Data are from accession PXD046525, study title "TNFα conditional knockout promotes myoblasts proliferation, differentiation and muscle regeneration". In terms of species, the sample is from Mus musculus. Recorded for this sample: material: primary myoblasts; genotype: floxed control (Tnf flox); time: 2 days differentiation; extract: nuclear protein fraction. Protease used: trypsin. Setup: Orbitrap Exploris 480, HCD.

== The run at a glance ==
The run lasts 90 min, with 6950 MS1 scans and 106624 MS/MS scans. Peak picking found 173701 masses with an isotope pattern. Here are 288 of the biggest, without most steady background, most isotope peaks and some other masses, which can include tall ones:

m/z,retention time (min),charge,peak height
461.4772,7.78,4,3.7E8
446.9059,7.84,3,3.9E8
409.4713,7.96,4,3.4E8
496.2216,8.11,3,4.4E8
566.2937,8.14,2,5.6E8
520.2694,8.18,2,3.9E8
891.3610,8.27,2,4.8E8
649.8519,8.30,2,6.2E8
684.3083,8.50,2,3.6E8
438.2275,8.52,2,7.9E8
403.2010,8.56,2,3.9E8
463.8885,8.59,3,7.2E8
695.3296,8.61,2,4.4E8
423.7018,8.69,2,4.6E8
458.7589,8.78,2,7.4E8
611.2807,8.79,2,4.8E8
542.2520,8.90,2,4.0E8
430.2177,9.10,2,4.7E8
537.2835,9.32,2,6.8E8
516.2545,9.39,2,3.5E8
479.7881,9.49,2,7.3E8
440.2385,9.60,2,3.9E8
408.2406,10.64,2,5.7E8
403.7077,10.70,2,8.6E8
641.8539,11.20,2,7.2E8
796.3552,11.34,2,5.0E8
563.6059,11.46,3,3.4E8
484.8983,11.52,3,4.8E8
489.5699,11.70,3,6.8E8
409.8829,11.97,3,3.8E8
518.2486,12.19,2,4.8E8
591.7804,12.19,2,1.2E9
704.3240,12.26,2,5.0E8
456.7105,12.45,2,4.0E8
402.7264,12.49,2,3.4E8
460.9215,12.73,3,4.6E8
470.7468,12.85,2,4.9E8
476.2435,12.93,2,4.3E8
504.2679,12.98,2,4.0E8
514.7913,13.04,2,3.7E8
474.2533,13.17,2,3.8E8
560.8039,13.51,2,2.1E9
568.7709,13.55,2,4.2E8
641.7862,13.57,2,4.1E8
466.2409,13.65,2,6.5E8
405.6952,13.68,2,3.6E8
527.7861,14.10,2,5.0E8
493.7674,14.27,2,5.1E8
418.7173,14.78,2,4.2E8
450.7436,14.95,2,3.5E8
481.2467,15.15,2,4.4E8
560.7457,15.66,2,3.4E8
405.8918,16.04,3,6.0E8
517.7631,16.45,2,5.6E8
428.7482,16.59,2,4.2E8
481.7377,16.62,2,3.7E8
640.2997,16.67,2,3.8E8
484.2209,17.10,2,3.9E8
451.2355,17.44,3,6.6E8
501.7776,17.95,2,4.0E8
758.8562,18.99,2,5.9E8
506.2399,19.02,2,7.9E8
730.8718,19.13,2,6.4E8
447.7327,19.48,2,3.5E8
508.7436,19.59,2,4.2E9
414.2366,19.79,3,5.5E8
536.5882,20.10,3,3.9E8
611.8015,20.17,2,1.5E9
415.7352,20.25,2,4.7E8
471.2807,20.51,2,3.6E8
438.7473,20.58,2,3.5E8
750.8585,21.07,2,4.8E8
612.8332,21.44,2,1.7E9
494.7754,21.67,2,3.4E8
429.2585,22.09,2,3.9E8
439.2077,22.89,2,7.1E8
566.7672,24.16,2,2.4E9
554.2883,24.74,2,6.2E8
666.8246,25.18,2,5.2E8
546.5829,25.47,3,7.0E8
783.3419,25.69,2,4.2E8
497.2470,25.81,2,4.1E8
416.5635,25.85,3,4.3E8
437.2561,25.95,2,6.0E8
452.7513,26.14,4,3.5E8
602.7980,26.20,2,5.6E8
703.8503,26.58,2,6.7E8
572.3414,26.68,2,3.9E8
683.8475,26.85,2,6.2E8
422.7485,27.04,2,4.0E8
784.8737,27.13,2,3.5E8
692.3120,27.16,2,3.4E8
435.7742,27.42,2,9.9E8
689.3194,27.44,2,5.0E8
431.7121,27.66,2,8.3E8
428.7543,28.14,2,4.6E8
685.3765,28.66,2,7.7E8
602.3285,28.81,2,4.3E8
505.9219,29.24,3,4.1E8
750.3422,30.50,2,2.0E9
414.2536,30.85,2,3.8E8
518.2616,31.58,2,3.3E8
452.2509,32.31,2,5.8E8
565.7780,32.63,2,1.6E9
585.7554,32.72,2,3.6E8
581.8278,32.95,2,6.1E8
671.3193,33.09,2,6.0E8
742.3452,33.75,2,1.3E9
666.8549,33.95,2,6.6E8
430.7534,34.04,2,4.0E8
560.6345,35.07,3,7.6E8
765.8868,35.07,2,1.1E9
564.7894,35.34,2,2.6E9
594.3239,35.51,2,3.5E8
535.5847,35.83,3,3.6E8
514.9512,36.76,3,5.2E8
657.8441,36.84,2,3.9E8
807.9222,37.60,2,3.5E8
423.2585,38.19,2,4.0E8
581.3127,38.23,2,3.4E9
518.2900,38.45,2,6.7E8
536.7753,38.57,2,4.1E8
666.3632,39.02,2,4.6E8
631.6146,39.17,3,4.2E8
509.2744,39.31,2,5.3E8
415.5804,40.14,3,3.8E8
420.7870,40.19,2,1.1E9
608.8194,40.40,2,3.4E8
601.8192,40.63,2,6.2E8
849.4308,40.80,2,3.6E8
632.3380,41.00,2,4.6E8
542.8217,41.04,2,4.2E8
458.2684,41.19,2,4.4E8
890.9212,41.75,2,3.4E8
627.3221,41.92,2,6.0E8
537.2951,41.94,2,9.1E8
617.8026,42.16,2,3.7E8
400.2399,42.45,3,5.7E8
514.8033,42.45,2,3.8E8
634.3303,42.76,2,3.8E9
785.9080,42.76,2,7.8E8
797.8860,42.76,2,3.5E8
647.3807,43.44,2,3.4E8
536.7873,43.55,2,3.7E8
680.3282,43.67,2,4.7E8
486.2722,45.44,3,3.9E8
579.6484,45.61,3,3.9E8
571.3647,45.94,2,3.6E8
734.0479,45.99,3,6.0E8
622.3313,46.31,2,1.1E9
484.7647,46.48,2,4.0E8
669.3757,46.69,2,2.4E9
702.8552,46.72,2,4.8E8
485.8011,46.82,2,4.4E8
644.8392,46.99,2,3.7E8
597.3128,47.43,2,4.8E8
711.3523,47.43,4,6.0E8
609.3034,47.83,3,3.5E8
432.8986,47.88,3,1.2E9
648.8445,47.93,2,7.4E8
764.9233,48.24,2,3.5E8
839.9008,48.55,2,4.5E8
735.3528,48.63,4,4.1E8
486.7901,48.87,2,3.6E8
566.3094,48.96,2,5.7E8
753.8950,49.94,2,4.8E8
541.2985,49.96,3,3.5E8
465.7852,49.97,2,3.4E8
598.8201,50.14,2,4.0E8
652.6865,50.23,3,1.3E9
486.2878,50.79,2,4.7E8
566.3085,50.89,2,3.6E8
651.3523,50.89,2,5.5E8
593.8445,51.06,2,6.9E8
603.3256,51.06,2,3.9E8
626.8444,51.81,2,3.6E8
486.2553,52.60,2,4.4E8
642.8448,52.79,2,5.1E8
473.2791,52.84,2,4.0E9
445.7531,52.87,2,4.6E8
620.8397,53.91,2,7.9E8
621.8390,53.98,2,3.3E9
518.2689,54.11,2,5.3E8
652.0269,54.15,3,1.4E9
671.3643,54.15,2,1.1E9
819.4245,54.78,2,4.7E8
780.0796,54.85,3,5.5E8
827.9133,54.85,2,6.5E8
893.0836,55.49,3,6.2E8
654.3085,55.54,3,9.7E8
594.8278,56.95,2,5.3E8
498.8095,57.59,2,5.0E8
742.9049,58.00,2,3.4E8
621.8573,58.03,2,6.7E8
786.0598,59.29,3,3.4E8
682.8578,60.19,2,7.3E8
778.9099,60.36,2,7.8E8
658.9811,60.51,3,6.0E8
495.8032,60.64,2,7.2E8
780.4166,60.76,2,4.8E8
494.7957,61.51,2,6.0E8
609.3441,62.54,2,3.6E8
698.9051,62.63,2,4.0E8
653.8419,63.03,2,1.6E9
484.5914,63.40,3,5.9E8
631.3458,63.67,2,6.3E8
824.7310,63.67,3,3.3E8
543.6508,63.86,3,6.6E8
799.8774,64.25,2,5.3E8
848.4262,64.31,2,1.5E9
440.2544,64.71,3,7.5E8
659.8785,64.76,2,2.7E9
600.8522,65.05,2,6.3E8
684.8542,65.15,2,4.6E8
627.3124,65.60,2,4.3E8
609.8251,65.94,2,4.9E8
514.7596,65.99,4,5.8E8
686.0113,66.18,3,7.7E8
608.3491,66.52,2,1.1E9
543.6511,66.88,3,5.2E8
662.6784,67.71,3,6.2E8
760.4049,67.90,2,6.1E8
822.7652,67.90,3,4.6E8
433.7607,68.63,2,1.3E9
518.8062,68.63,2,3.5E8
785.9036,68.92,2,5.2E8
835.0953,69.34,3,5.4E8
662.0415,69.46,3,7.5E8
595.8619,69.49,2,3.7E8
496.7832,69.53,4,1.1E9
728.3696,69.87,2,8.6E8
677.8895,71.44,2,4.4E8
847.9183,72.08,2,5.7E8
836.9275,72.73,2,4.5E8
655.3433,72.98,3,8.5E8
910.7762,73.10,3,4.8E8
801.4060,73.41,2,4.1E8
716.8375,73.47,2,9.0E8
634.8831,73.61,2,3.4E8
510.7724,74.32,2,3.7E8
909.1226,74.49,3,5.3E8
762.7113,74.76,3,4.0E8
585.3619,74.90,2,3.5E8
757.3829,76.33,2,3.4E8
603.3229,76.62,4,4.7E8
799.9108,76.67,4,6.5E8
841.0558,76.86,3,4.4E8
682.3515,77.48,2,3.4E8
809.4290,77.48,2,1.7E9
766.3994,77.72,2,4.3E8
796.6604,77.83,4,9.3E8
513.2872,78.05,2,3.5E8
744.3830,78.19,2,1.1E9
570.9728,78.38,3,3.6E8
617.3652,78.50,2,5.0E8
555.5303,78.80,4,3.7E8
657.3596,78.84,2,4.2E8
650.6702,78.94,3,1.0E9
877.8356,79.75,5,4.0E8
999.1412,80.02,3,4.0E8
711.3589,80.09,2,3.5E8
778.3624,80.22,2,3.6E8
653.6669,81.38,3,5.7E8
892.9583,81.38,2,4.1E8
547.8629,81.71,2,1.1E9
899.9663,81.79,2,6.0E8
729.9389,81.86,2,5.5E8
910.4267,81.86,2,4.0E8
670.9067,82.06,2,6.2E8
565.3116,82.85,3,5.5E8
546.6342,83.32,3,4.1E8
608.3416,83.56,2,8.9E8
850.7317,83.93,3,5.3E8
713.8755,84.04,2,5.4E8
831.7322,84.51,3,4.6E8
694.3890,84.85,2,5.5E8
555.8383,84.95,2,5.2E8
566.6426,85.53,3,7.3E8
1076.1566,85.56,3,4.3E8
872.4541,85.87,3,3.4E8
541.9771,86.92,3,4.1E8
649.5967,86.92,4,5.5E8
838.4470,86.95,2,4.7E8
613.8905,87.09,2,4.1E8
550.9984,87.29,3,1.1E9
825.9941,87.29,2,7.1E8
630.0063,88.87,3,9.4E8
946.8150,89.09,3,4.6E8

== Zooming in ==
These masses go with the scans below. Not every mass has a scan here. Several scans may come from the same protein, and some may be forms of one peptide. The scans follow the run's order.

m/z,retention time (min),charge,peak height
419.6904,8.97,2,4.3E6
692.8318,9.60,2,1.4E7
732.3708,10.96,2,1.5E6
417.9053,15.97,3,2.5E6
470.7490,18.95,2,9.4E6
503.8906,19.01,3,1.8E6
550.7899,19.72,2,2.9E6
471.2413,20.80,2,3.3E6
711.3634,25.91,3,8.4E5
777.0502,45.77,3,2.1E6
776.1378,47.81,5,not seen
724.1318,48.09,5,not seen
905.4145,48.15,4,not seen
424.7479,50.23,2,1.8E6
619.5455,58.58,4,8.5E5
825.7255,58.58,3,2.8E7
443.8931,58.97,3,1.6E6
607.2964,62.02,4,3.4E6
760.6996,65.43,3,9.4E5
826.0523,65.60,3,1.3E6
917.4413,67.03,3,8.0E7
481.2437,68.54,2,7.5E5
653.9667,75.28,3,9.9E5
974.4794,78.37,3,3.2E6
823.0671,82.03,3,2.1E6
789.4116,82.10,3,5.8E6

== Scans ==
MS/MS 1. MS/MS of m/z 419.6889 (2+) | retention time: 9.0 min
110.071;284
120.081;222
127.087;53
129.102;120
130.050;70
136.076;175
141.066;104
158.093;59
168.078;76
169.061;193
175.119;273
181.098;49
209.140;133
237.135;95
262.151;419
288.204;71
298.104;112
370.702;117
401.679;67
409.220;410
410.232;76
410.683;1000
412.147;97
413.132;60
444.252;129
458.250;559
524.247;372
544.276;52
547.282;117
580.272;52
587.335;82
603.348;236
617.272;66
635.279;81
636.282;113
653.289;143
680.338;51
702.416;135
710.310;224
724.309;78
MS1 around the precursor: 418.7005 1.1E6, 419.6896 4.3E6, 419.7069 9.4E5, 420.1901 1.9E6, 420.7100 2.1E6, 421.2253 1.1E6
Interpreted peaks: precursor-18(2+) at 410.683, y2 at 262.151, y3 at 409.220, y4 at 524.247, y1 at 175.119, y6 at 710.310, imm. F at 120.081, b2-17 at 169.061, y5 at 653.289, b3-17 at 298.104, b4-18 at 412.147, y5-18 at 635.279, b2-18 at 168.078, b4-17 at 413.132, a2 at 158.093
Peptide: QGEDFSR
Confidence: firm, 99%
Protein: Golgi integral membrane protein 4 (Golim4, Q8BXA1)

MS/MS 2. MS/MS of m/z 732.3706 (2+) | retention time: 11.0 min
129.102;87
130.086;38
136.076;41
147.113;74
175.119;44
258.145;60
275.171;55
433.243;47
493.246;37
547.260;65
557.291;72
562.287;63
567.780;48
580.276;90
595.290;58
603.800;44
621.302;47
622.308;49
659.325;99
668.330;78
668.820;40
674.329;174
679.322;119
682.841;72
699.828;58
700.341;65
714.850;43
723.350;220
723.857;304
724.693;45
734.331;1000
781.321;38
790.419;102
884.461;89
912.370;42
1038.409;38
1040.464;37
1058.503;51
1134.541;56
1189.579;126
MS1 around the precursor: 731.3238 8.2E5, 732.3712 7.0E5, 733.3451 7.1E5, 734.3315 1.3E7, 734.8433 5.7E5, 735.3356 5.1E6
Interpreted peaks: precursor-17(2+) at 723.857, b5 at 674.329, b10 at 1189.579, y7 at 790.419, b11(2+) at 659.325, y5 at 580.276, b7 at 884.461, y1-18 at 129.102, y1 at 147.113, y2-17 at 258.145, b10(2+) at 595.290, y2 at 275.171, y1-17 at 130.086, y4 at 493.246
Peptide: RMEEKPLSSMQK
Confidence: good, 90%
Protein: Golgi integral membrane protein 4 (Golim4, Q8BXA1)

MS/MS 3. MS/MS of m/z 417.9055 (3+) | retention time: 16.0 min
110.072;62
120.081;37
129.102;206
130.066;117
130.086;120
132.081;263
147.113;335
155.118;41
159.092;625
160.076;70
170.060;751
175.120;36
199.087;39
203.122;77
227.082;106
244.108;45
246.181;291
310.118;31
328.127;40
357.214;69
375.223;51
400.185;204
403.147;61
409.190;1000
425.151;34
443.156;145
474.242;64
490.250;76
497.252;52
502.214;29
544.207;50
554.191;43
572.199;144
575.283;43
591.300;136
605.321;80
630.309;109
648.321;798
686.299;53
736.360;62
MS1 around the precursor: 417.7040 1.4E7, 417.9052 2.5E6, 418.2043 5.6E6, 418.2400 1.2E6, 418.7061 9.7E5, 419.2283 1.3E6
Interpreted peaks: -
Peptide: no confident match

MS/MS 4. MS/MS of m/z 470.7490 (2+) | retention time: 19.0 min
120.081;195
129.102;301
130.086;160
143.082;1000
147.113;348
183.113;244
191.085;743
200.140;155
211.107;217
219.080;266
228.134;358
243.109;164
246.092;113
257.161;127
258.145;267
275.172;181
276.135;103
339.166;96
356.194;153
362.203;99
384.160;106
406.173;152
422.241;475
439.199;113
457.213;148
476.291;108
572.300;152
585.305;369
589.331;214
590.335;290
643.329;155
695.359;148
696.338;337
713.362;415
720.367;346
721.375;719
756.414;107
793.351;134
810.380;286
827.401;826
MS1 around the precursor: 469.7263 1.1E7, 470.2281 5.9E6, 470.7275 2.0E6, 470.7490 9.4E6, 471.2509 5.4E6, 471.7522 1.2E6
Interpreted peaks: y6 at 827.401, y3 at 422.241, y5 at 713.362, y4 at 585.305, b2 at 228.134, y1 at 147.113, y5-17 at 696.338, y1-18 at 129.102, y6-17 at 810.380, y2-17 at 258.145, b2-17 at 211.107, imm. F at 120.081, y2 at 275.172, internal-NQ at 243.109, y1-17 at 130.086, a2 at 200.140, b3 at 356.194, internal-NQY at 406.173, y2-18 at 257.161, internal-QYF at 439.199, internal-FQ at 276.135, b3-17 at 339.166
Peptide: LNQYFQK
Confidence: firm, 99%
Protein: ATP-dependent RNA helicase A (Dhx9, O70133)

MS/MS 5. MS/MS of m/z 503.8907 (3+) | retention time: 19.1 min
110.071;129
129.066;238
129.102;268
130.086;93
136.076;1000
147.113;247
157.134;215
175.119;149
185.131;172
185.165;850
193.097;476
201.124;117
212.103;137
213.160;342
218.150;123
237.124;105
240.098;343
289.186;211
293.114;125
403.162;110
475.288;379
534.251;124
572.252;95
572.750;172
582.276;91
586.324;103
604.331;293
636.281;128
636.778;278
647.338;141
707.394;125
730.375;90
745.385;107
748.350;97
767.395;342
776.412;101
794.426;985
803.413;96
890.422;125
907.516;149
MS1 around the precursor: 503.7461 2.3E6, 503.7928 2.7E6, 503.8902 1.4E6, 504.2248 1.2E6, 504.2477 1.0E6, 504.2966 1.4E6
Interpreted peaks: imm. Y at 136.076, a2 at 193.097, y10-17(2+) at 636.778, y9-17(2+) at 572.750, y1 at 175.119, imm. H at 110.071, y10-18(2+) at 636.281, y9-18(2+) at 572.252, y4 at 582.276
Peptide: GYQQQDAHEFMR
Confidence: tentative, 60%
Other contenders: another sequence or form (tentative, 40%)
Protein: Ubiquitin carboxyl-terminal hydrolase 3 (Usp3, Q91W36), if the peptide is right

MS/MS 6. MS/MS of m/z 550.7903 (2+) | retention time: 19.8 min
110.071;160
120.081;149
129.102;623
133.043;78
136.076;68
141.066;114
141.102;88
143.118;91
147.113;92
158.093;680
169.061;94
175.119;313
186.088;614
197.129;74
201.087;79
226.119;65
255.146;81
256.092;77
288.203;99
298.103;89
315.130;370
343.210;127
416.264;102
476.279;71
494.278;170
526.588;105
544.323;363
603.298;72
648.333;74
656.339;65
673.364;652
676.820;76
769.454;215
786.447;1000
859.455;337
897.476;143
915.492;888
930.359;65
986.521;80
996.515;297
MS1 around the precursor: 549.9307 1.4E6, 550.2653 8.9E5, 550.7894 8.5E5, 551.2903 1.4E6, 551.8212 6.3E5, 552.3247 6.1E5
Interpreted peaks: y6 at 786.447, y7 at 915.492, a2 at 158.093, y5 at 673.364, b2 at 186.088, b3 at 315.130, y4 at 544.323, y1 at 175.119, y7-18 at 897.476, y3 at 416.264, y2 at 288.203, b2-17 at 169.061, b3-17 at 298.103, y8 at 986.521, internal-AE at 201.087, y5-17 at 656.339
Peptide: NAELEQQLR
Confidence: firm, 99%
Protein: Homer protein homolog 3 (Homer3, Q99JP6)

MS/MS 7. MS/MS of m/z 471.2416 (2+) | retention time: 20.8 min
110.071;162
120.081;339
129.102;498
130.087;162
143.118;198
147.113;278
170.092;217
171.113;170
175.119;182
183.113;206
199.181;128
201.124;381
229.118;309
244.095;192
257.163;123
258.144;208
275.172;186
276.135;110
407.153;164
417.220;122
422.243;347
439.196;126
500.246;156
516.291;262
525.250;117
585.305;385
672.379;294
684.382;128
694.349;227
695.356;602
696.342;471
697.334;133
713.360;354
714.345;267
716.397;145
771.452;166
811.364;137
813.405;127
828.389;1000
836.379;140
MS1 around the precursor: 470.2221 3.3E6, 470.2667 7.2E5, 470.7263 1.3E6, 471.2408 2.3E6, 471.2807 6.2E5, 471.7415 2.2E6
Relative to scan 4, the neutral mass is about 0.99 Da heavier. Shared peaks include that scan's y1, y2, y3, y4 and y5. Shifted by that mass: that scan's b2 to 229.118, y6 to 828.389.
Interpreted peaks: y6 at 828.389, y1-18 at 129.102, y5-17 at 696.342, y4 at 585.305, a2 at 201.124, y5 at 713.360, y3 at 422.243, imm. F at 120.081, b2 at 229.118, y1 at 147.113, y2-17 at 258.144, internal-N(+0.98)Q at 244.095, y2 at 275.172, internal-N(+0.98)QY at 407.153, y1-17 at 130.087, y6-17 at 811.364, internal-QYF at 439.196, y2-18 at 257.163, internal-FQ at 276.135
Peptide: LN(+0.98)QYFQK
Confidence: firm, 99%
Protein: ATP-dependent RNA helicase A (Dhx9, O70133)

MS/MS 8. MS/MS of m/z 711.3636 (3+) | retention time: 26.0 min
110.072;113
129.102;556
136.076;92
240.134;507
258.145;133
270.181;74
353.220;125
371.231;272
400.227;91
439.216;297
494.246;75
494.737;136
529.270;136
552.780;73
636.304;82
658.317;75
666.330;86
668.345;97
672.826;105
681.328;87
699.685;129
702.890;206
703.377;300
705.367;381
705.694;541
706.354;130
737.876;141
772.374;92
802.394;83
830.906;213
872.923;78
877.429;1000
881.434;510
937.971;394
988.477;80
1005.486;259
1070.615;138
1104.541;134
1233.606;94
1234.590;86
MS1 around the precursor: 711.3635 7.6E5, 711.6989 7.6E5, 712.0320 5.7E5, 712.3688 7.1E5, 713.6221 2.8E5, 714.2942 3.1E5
Interpreted peaks: y8 at 877.429, precursor-17(3+) at 705.694, y16(2+) at 881.434, b2-18 at 240.134, y17(2+) at 937.971, precursor-18(3+) at 705.367, y8(2+) at 439.216, b3 at 371.231, y9 at 1005.486, y15(2+) at 830.906, y13(2+) at 737.876, y5 at 529.270, y9-17(2+) at 494.737, y10 at 1104.541, b2 at 258.145, b3-18 at 353.220, imm. H at 110.072, y12-17(2+) at 672.826, b12-17(2+) at 668.345, y11 at 1233.606, y4 at 400.227, y12(2+) at 681.328, y6 at 666.330, b14(2+) at 802.394, y9-17 at 988.477, y16-17(2+) at 872.923, y9-18(2+) at 494.246, y10(2+) at 552.780
Peptide: EKLTGELQEVQPNHEAGPR
Confidence: firm, 99%
Protein: Golgi integral membrane protein 4 (Golim4, Q8BXA1)

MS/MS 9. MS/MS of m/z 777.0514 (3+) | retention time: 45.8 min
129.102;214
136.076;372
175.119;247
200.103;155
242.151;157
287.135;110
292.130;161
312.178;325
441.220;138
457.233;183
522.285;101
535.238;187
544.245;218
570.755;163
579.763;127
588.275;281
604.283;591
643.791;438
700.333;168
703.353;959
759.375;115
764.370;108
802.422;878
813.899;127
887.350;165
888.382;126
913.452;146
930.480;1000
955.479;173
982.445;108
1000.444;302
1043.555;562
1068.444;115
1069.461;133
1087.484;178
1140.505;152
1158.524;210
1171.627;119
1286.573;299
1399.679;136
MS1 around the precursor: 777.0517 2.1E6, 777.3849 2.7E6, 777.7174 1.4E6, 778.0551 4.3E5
Interpreted peaks: y7 at 930.480, y5 at 703.353, y6 at 802.422, y4 at 604.283, y8 at 1043.555, b11(2+) at 643.791, imm. Y at 136.076, y2 at 312.178, b8 at 1000.444, b11 at 1286.573, y1 at 175.119, b9(2+) at 544.245, b10 at 1158.524, b9-18(2+) at 535.238, y7-17(2+) at 457.233, b9 at 1087.484, y16(2+) at 955.479, b12(2+) at 700.333, b10-18(2+) at 570.755, b2 at 292.130, internal-QL at 242.151, internal-AQ at 200.103, b10-18 at 1140.505, y7-17 at 913.452, y3 at 441.220, b12 at 1399.679, b9-18 at 1069.461, b10(2+) at 579.763, b14(2+) at 813.899, y9 at 1171.627, internal-SAQ at 287.135, b8-18 at 982.445, b13(2+) at 764.370, y8(2+) at 522.285
Peptide: YQQHQDSLSAQLQVVYEHR
Confidence: firm, 99%
Protein: Golgi integral membrane protein 4 (Golim4, Q8BXA1)

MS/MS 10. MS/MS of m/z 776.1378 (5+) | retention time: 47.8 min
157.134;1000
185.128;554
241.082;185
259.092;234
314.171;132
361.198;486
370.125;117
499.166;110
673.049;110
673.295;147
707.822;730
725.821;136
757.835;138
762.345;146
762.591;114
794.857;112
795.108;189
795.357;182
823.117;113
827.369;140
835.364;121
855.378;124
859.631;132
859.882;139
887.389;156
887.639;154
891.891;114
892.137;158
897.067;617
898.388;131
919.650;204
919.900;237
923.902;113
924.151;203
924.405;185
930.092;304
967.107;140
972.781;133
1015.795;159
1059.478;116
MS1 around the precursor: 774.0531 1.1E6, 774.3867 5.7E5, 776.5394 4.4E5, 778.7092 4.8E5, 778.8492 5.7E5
Interpreted peaks: a2 at 157.134, y11(2+) at 707.822, y22(3+) at 897.067, b2 at 185.128, y2 at 361.198, y23(3+) at 930.092, internal-EE at 259.092, internal-EE-18 at 241.082, y25(3+) at 1015.795, y24(3+) at 972.781, b3 at 314.171, y14(2+) at 898.388, y20(3+) at 835.364, y26(3+) at 1059.478
Peptide: ALEEEEMEQVGQAEHLEEEHDPSPEEQDRDWR
Confidence: good, 90%
Protein: Golgi integral membrane protein 4 (Golim4, Q8BXA1)

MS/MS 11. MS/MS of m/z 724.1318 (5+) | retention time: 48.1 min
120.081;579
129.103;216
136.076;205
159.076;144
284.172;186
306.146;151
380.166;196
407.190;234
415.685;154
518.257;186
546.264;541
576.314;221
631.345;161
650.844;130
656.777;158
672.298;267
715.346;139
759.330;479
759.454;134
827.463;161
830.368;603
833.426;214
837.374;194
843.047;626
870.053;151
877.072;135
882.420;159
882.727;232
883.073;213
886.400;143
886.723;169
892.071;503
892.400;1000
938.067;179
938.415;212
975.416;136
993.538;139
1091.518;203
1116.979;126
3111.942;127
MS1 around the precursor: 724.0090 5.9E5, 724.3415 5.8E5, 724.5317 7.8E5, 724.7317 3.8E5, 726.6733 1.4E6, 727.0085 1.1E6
Interpreted peaks: b23(3+) iso1 at 892.400, b22(3+) at 843.047, y8 at 830.368, imm. F at 120.081, b23(3+) at 892.071, y7 at 759.330, y6 at 672.298, b5 at 576.314, y1-18 at 129.103, imm. Y at 136.076, y7(2+) at 380.166, y2 at 284.172, y25(3+) at 938.067, y8(2+) at 415.685, y23(3+) at 870.053, internal-AS at 159.076
Peptide: KYQGVTQGFYTIHSC(+57.02)FGGHNEDFIASGSEDHK
Confidence: good, 90%
Protein: WD repeat-containing protein 26 (Wdr26, Q8C6G8)

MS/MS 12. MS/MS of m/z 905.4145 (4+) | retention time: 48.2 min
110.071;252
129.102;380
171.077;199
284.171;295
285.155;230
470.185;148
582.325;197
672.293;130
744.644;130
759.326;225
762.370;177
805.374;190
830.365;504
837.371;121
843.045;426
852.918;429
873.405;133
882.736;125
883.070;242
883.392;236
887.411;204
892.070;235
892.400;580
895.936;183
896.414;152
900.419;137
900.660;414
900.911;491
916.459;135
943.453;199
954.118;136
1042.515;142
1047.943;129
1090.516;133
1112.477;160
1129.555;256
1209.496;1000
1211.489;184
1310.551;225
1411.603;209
Interpreted peaks: b23(3+) iso1 at 892.400, y8 at 830.365, precursor-17(4+) iso1 at 900.911, b22(3+) at 843.045, precursor-17(4+) at 900.660, y1-18 at 129.102, y2 at 284.171, imm. H at 110.071, b23(3+) at 892.070, internal-QGV at 285.155, y7 at 759.326, y9 at 943.453, precursor-18(4+) at 900.419, y10 at 1090.516, y6 at 672.293
Peptide: KYQGVTQGFYTIHSC(+57.02)FGGHNEDFIASGSEDHK picked at isotope +2
Confidence: tentative, 55%
Other contenders: another sequence or form (tentative, 45%)
Protein: WD repeat-containing protein 26 (Wdr26, Q8C6G8), if the peptide is right

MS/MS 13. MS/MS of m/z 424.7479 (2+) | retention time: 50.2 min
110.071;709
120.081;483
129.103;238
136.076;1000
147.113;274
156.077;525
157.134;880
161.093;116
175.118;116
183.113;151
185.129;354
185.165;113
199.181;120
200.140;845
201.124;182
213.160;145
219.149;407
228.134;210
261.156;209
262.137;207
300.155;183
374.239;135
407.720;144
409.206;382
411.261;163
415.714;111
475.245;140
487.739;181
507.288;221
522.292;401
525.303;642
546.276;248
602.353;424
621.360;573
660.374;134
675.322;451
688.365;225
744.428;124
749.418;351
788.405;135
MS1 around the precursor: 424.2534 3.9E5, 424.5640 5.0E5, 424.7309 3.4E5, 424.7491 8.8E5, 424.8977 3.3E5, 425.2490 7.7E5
Interpreted peaks: imm. F at 120.081, y5 at 602.353, a2 at 219.149, y6 at 749.418, y1 at 147.113, y1-18 at 129.103, y2 at 261.156, y3 at 374.239
Peptide: VFDLLNK
Confidence: good, 85%
Other contenders: another sequence or form (speculative, 15%)
Protein: Kinesin-like protein KIF2C (Kif2c, Q922S8)

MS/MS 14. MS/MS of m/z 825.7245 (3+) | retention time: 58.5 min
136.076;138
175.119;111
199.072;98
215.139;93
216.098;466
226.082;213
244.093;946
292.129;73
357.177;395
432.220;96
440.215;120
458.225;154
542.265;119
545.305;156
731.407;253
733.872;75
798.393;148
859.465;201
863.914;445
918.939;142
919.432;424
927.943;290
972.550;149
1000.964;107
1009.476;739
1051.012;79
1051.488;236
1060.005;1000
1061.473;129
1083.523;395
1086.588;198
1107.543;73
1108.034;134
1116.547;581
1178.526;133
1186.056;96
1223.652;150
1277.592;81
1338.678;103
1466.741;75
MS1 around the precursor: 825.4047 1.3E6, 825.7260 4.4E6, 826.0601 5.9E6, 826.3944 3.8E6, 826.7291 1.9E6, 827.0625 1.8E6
Interpreted peaks: y17(2+) at 1060.005, b2 at 244.093, y16(2+) at 1009.476, y18(2+) at 1116.547, a2 at 216.098, y14(2+) at 863.914, y15-17(2+) at 919.432, b3 at 357.177, y15(2+) at 927.943, y6 at 731.407, y17-17(2+) at 1051.488, b2-18 at 226.082, y7 at 859.465, y9 at 1086.588, y4 at 545.305, b4 at 458.225, y10 at 1223.652, y8 at 972.550, y13(2+) at 798.393, y15-18(2+) at 918.939, imm. Y at 136.076, y18-17(2+) at 1108.034, b4-18 at 440.215, y1 at 175.119, y16-17(2+) at 1000.964, y11 at 1338.678, y3 at 432.220, internal-LT at 215.139, y12 at 1466.741, y12(2+) at 733.872, y18-18(2+) at 1107.543, internal-YQ at 292.129
Peptide: NELTYQMEQDHNLQSVLQER
Confidence: firm, 99%
Protein: ATP-dependent RNA helicase A (Dhx9, O70133)

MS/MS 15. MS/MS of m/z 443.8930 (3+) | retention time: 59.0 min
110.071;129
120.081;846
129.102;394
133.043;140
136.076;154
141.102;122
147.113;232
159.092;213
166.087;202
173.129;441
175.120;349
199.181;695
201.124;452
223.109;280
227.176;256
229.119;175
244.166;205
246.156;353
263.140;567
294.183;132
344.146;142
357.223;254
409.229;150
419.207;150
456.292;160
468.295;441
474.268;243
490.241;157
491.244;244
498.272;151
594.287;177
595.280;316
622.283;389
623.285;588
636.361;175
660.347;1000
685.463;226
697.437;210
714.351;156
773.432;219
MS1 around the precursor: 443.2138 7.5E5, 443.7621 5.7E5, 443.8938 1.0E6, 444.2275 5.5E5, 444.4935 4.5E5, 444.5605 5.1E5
Interpreted peaks: -
Peptide: no confident match

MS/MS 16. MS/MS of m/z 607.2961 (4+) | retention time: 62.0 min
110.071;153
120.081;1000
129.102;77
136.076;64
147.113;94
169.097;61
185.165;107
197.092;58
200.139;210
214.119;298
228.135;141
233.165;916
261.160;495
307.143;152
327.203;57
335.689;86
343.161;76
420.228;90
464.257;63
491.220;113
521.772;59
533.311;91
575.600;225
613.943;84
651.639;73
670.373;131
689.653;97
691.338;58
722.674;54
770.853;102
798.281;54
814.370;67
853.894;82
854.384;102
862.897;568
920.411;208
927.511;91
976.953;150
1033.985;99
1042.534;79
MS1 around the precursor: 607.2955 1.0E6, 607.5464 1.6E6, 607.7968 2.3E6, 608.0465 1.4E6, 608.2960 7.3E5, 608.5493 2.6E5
Interpreted peaks: imm. F at 120.081, a2 at 233.165, y15(2+) at 862.897, b2 at 261.160, internal-VN at 214.119, y15(3+) at 575.600, internal-NL-28 at 200.139, y16(2+) at 920.411, imm. H at 110.071, y2 at 307.143, y17(2+) at 976.953, internal-NL at 228.135, y5 at 670.373, y13(2+) at 770.853, y15-17(2+) at 854.384, y18(3+) at 689.653, y1 at 147.113, y8 at 927.511, y4 at 533.311, y3 at 420.228, y5(2+) at 335.689, y16(3+) at 613.943, y15-18(2+) at 853.894, y9 at 1042.534, y1-18 at 129.102, internal-NLD at 343.161, y17(3+) at 651.639, y14(2+) at 814.370, y8(2+) at 464.257, y9(2+) at 521.772, internal-LVN at 327.203, y19(3+) at 722.674
Peptide: FLVNLDPSHC(+57.02)SNN(+0.98)GTVHLIC(+57.02)K
Confidence: firm, 99%
Protein: Mediator of RNA polymerase II transcription subunit 15 (Med15, Q924H2)

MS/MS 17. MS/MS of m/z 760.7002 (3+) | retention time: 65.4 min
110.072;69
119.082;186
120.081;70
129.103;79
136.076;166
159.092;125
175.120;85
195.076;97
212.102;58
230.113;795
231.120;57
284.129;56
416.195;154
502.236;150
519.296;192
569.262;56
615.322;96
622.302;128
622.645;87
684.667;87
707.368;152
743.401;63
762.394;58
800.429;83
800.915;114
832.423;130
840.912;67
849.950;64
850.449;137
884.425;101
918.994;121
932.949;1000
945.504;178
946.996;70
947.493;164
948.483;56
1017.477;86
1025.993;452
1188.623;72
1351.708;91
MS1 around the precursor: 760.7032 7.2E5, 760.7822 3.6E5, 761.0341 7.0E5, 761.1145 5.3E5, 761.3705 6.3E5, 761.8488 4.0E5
Interpreted peaks: y17(2+) at 932.949, b2 at 230.113, y18(2+) at 1025.993, y9 at 945.504, imm. Y at 136.076, b3 at 416.195, y8 at 832.423, y17(3+) at 622.302, imm. W at 159.092, y16(2+) at 884.425, y18-17(2+) at 1017.477, y1 at 175.120, y11 at 1188.623, y15(2+) at 840.912, b2-18 at 212.102
Peptide: TQWPSAEEYDKLAEESGLAR
Confidence: good, 90%
Protein: Zinc fingers and homeoboxes protein 1 (Zhx1, P70121)

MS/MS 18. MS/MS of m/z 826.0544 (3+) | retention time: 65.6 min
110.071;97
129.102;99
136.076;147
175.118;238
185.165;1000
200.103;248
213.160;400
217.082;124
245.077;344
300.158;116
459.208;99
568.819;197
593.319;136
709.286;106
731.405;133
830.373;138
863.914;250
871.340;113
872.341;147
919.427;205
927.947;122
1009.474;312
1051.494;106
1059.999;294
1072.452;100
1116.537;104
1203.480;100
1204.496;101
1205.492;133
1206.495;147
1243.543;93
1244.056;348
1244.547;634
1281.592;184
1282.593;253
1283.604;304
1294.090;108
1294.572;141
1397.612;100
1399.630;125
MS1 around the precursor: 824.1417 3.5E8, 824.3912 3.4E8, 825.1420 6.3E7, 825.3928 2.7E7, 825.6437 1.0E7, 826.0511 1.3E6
Against scan 14, this peptide measures about 0.99 Da heavier. Recurring here: scan 14's y1, y6, y14(2+), y15(2+), y16(2+), y17(2+) and y18(2+). Shifted by that mass: scan 14's b2 to 245.077, b4 to 459.208.
Interpreted peaks: b2 at 245.077, y16(2+) at 1009.474, y17(2+) at 1059.999, y14(2+) at 863.914, y1 at 175.118, y15-17(2+) at 919.427, imm. Y at 136.076, y6 at 731.405, a2 at 217.082, y15(2+) at 927.947, y17-17(2+) at 1051.494, y18(2+) at 1116.537, b4 at 459.208, imm. H at 110.071
Peptide: N(+0.98)ELTYQMEQDHNLQSVLQER
Confidence: good, 85%
Other contenders: another sequence or form (speculative, 15%)
Protein: ATP-dependent RNA helicase A (Dhx9, O70133)

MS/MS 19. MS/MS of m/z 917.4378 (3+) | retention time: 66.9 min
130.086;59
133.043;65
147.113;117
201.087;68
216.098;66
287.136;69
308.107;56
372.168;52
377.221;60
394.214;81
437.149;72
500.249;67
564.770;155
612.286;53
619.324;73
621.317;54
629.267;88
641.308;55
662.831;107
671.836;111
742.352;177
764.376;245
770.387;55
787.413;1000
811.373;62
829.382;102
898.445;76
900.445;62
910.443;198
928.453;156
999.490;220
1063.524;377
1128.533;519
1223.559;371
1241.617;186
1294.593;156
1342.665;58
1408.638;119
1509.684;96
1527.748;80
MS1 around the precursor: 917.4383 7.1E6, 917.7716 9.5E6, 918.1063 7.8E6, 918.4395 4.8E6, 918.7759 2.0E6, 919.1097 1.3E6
Interpreted peaks: y7 at 787.413, b10 at 1128.533, y9 at 1063.524, y10 at 1223.559, b14(2+) at 764.376, b9 at 999.490, b8-18 at 910.443, b11 at 1241.617, b6 at 742.352, b8 at 928.453, y11 at 1294.593, b10(2+) at 564.770, y12 at 1408.638, y1 at 147.113, b12(2+) at 671.836, b12-18(2+) at 662.831, b7 at 829.382, y13 at 1509.684, b5 at 629.267, y7(2+) at 394.214, b14 at 1527.748, y8-18 at 898.445, y5 at 619.324, internal-C(+57.02)FE at 437.149, internal-TNA at 287.136, internal-AE at 201.087, b9(2+) at 500.249, internal-TN at 216.098, imm. C(cam) at 133.043, b7-18 at 811.373, y3 at 377.221, y1-17 at 130.086, b12 at 1342.665, internal-C(+57.02)F at 308.107, internal-PANQMV at 641.308, y7-17 at 770.387, b11(2+) at 621.317, y10(2+) at 612.286, b3 at 372.168
Peptide: AYHEQLSVAEITNAC(+57.02)FEPANQMVK
Confidence: firm, 99%
Protein: Tubulin alpha-1B chain (Tuba1b, P05213) (or a close relative)

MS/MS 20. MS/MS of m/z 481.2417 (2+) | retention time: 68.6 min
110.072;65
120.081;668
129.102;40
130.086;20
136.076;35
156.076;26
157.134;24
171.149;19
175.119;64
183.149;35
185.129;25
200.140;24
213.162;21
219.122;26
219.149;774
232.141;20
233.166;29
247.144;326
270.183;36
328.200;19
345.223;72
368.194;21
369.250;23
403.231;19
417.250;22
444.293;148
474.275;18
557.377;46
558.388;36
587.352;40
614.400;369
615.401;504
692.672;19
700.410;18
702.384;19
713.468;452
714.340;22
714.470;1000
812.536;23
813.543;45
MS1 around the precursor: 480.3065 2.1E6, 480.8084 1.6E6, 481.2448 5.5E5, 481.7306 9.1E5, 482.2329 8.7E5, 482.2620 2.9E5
Interpreted peaks: -
Peptide: no peptide assigned
Part of the spectrum fits: FVVGIVIGR, 2+, precursor 480.31. Ions: y1 at 175.119, y2 at 232.141, b2 at 247.144, y3 at 345.223, b4 at 403.231, y4 at 444.293, y5 at 557.377, y6 at 614.400, y7 at 713.468, y8 at 812.536

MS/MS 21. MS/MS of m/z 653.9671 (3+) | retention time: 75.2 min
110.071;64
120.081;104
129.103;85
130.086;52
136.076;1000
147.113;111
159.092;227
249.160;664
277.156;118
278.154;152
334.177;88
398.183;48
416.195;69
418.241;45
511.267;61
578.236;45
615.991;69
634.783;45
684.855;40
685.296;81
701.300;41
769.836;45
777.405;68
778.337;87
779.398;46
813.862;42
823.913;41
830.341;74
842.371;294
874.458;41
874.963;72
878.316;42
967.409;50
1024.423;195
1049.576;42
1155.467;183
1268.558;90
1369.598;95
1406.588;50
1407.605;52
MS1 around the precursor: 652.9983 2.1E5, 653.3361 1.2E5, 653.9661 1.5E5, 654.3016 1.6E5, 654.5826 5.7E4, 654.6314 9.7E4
Interpreted peaks: imm. Y at 136.076, a2 at 249.160, y14(2+) at 842.371, imm. W at 159.092, y8 at 1024.423, y9 at 1155.467, y2 at 278.154, b2 at 277.156, y1 at 147.113, y11 at 1369.598, y10 at 1268.558, b3 at 334.177, y12(2+) at 778.337, y1-18 at 129.103, y11(2+) at 685.296, y6 at 830.341, internal-GAWT at 416.195, imm. H at 110.071, y1-17 at 130.086, y7 at 967.409, y12-17(2+) at 769.836, y9(2+) at 578.236, y10(2+) at 634.783, y13(2+) at 813.862, y5 at 701.300
Peptide: YLGAWTLMGHEYMEMK
Confidence: firm, 99%
Protein: Cell division cycle protein 23 homolog (Cdc23, Q8BGZ4)

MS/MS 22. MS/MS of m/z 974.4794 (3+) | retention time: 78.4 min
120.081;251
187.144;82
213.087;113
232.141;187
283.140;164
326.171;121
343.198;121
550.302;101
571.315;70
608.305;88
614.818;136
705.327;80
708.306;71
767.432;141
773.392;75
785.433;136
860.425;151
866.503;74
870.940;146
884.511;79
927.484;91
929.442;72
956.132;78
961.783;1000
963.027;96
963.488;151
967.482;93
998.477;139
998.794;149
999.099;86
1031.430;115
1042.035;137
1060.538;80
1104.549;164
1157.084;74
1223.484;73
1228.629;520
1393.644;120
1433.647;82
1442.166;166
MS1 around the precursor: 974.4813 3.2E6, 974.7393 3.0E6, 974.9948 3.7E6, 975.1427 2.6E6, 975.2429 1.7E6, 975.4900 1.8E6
Interpreted peaks: y12 at 1228.629, imm. F at 120.081, y8 at 860.425, y12(2+) at 614.818, b10 at 1031.430, y10 at 1060.538, y7 at 773.392
Peptide: NQGETPTSDTPGTFFLPASLSANNTPTR
Confidence: tentative, 60%
Other contenders: another sequence or form (tentative, 40%)
Protein: Cell division cycle protein 23 homolog (Cdc23, Q8BGZ4), if the peptide is right
Probably mixed in: TLQVETLVQPPESC(+57.02)TESAAIGDTLHIHYTGSLVDGR, 4+, precursor 974.49. Ions: y2 at 232.141, b3 at 343.198, b8 at 884.511, y9 at 967.482, y10 at 1104.549

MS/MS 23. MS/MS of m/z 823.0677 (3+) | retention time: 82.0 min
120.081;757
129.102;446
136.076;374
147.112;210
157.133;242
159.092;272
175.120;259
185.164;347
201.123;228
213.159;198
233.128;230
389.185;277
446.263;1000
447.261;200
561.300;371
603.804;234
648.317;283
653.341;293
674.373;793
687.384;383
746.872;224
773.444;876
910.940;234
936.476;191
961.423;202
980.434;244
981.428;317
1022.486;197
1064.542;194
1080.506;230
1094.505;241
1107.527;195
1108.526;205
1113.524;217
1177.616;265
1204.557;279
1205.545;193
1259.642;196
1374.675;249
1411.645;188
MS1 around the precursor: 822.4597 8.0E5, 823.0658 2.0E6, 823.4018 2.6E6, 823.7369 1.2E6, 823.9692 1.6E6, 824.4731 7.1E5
Interpreted peaks: y4 at 446.263, y7 at 773.444, y6 at 674.373, imm. F at 120.081, y1-18 at 129.102, b6 at 648.317, y13 at 1374.675, b9 at 980.434, a2 at 157.133, y1 at 147.112, y12 at 1259.642
Peptide: ALFC(+57.02)GVTC(+57.02)ALDSDGNLVLDPTTK
Confidence: good, 90%
Protein: Exosome complex component RRP46 (Exosc5, Q9CRA8)

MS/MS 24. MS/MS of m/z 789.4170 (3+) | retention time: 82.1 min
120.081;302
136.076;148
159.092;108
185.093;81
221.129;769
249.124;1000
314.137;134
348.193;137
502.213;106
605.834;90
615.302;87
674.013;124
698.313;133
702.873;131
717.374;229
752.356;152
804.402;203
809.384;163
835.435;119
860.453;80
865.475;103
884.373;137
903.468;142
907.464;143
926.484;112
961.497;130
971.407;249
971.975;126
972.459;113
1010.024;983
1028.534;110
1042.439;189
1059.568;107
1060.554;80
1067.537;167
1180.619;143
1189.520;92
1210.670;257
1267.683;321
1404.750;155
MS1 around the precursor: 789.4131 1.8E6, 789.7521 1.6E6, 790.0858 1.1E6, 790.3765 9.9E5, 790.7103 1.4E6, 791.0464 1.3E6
Interpreted peaks: b2 at 249.124, y19(2+) at 1010.024, a2 at 221.129, y12 at 1267.683, imm. F at 120.081, y11 at 1210.670, y6 at 717.374, y7 at 804.402, y13 at 1404.750, y8 at 903.468, b3 at 348.193, y13(2+) at 702.873, y18(2+) at 961.497, y20(2+) at 1059.568, internal-PAMMA at 502.213, y11(2+) at 605.834, internal-PAMMAI at 615.302, internal-SP at 185.093, y16(2+) at 860.453
Peptide: TFVPAMMAIHGPPIVSPVVC(+57.02)SR
Confidence: good, 90%
Protein: Mediator of RNA polymerase II transcription subunit 15 (Med15, Q924H2)
Probably mixed in: KGTAVFWYNLFASGEGDYSTR, 3+, precursor 790.38. Ions: y6 at 698.313, y8 at 884.373, y9 at 971.407, y10 at 1042.439, b9 at 1067.537, b10 at 1180.619, y11 at 1189.520

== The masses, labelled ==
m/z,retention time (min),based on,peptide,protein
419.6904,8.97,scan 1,QGEDFSR,Golim4
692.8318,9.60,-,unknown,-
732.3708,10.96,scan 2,RMEEKPLSSMQK,Golim4
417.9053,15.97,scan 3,unknown,-
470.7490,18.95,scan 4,LNQYFQK,Dhx9
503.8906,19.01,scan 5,GYQQQDAHEFMR (uncertain),"Usp3, if the peptide is right"
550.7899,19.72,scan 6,NAELEQQLR,Homer3
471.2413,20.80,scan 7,LN(+0.98)QYFQK,Dhx9
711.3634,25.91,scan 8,EKLTGELQEVQPNHEAGPR,Golim4
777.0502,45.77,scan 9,YQQHQDSLSAQLQVVYEHR,Golim4
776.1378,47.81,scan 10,ALEEEEMEQVGQAEHLEEEHDPSPEEQDRDWR,Golim4
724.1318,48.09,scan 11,KYQGVTQGFYTIHSC(+57.02)FGGHNEDFIASGSEDHK,Wdr26
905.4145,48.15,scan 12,KYQGVTQGFYTIHSC(+57.02)FGGHNEDFIASGSEDHK picked at isotope +2 (uncertain),"Wdr26, if the peptide is right"
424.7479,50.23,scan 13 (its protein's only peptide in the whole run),VFDLLNK,Kif2c (rests on one peptide)
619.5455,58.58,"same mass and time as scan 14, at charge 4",NELTYQMEQDHNLQSVLQER,Dhx9
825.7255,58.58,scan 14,NELTYQMEQDHNLQSVLQER,Dhx9
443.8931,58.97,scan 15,unknown,-
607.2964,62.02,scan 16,FLVNLDPSHC(+57.02)SNN(+0.98)GTVHLIC(+57.02)K,Med15
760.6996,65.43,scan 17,TQWPSAEEYDKLAEESGLAR,Zhx1
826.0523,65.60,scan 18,N(+0.98)ELTYQMEQDHNLQSVLQER,Dhx9
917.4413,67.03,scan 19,AYHEQLSVAEITNAC(+57.02)FEPANQMVK,Tuba1b (or a close relative)
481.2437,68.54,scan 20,unknown,-
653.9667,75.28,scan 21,YLGAWTLMGHEYMEMK,Cdc23
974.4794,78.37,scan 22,NQGETPTSDTPGTFFLPASLSANNTPTR (uncertain),"Cdc23, if the peptide is right"
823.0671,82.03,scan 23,ALFC(+57.02)GVTC(+57.02)ALDSDGNLVLDPTTK,Exosc5
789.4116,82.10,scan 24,TFVPAMMAIHGPPIVSPVVC(+57.02)SR,Med15

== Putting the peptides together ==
- Scans 1, 2, 8, 9 and 10: 5 peptides of Golgi integral membrane protein 4 (Golim4, Q8BXA1). These scans cover residues 50-68, 142-148, 246-276 and 306-337 of its 655 residues.
- Scans 4, 7, 14 and 18: 2 peptides of ATP-dependent RNA helicase A (Dhx9, O70133). These scans cover residues 187-193 and 368-387 of its 1380 residues.
- Scans 16 and 24: 2 peptides of Mediator of RNA polymerase II transcription subunit 15 (Med15, Q924H2). These scans cover residues 642-663 and 690-710 of its 789 residues.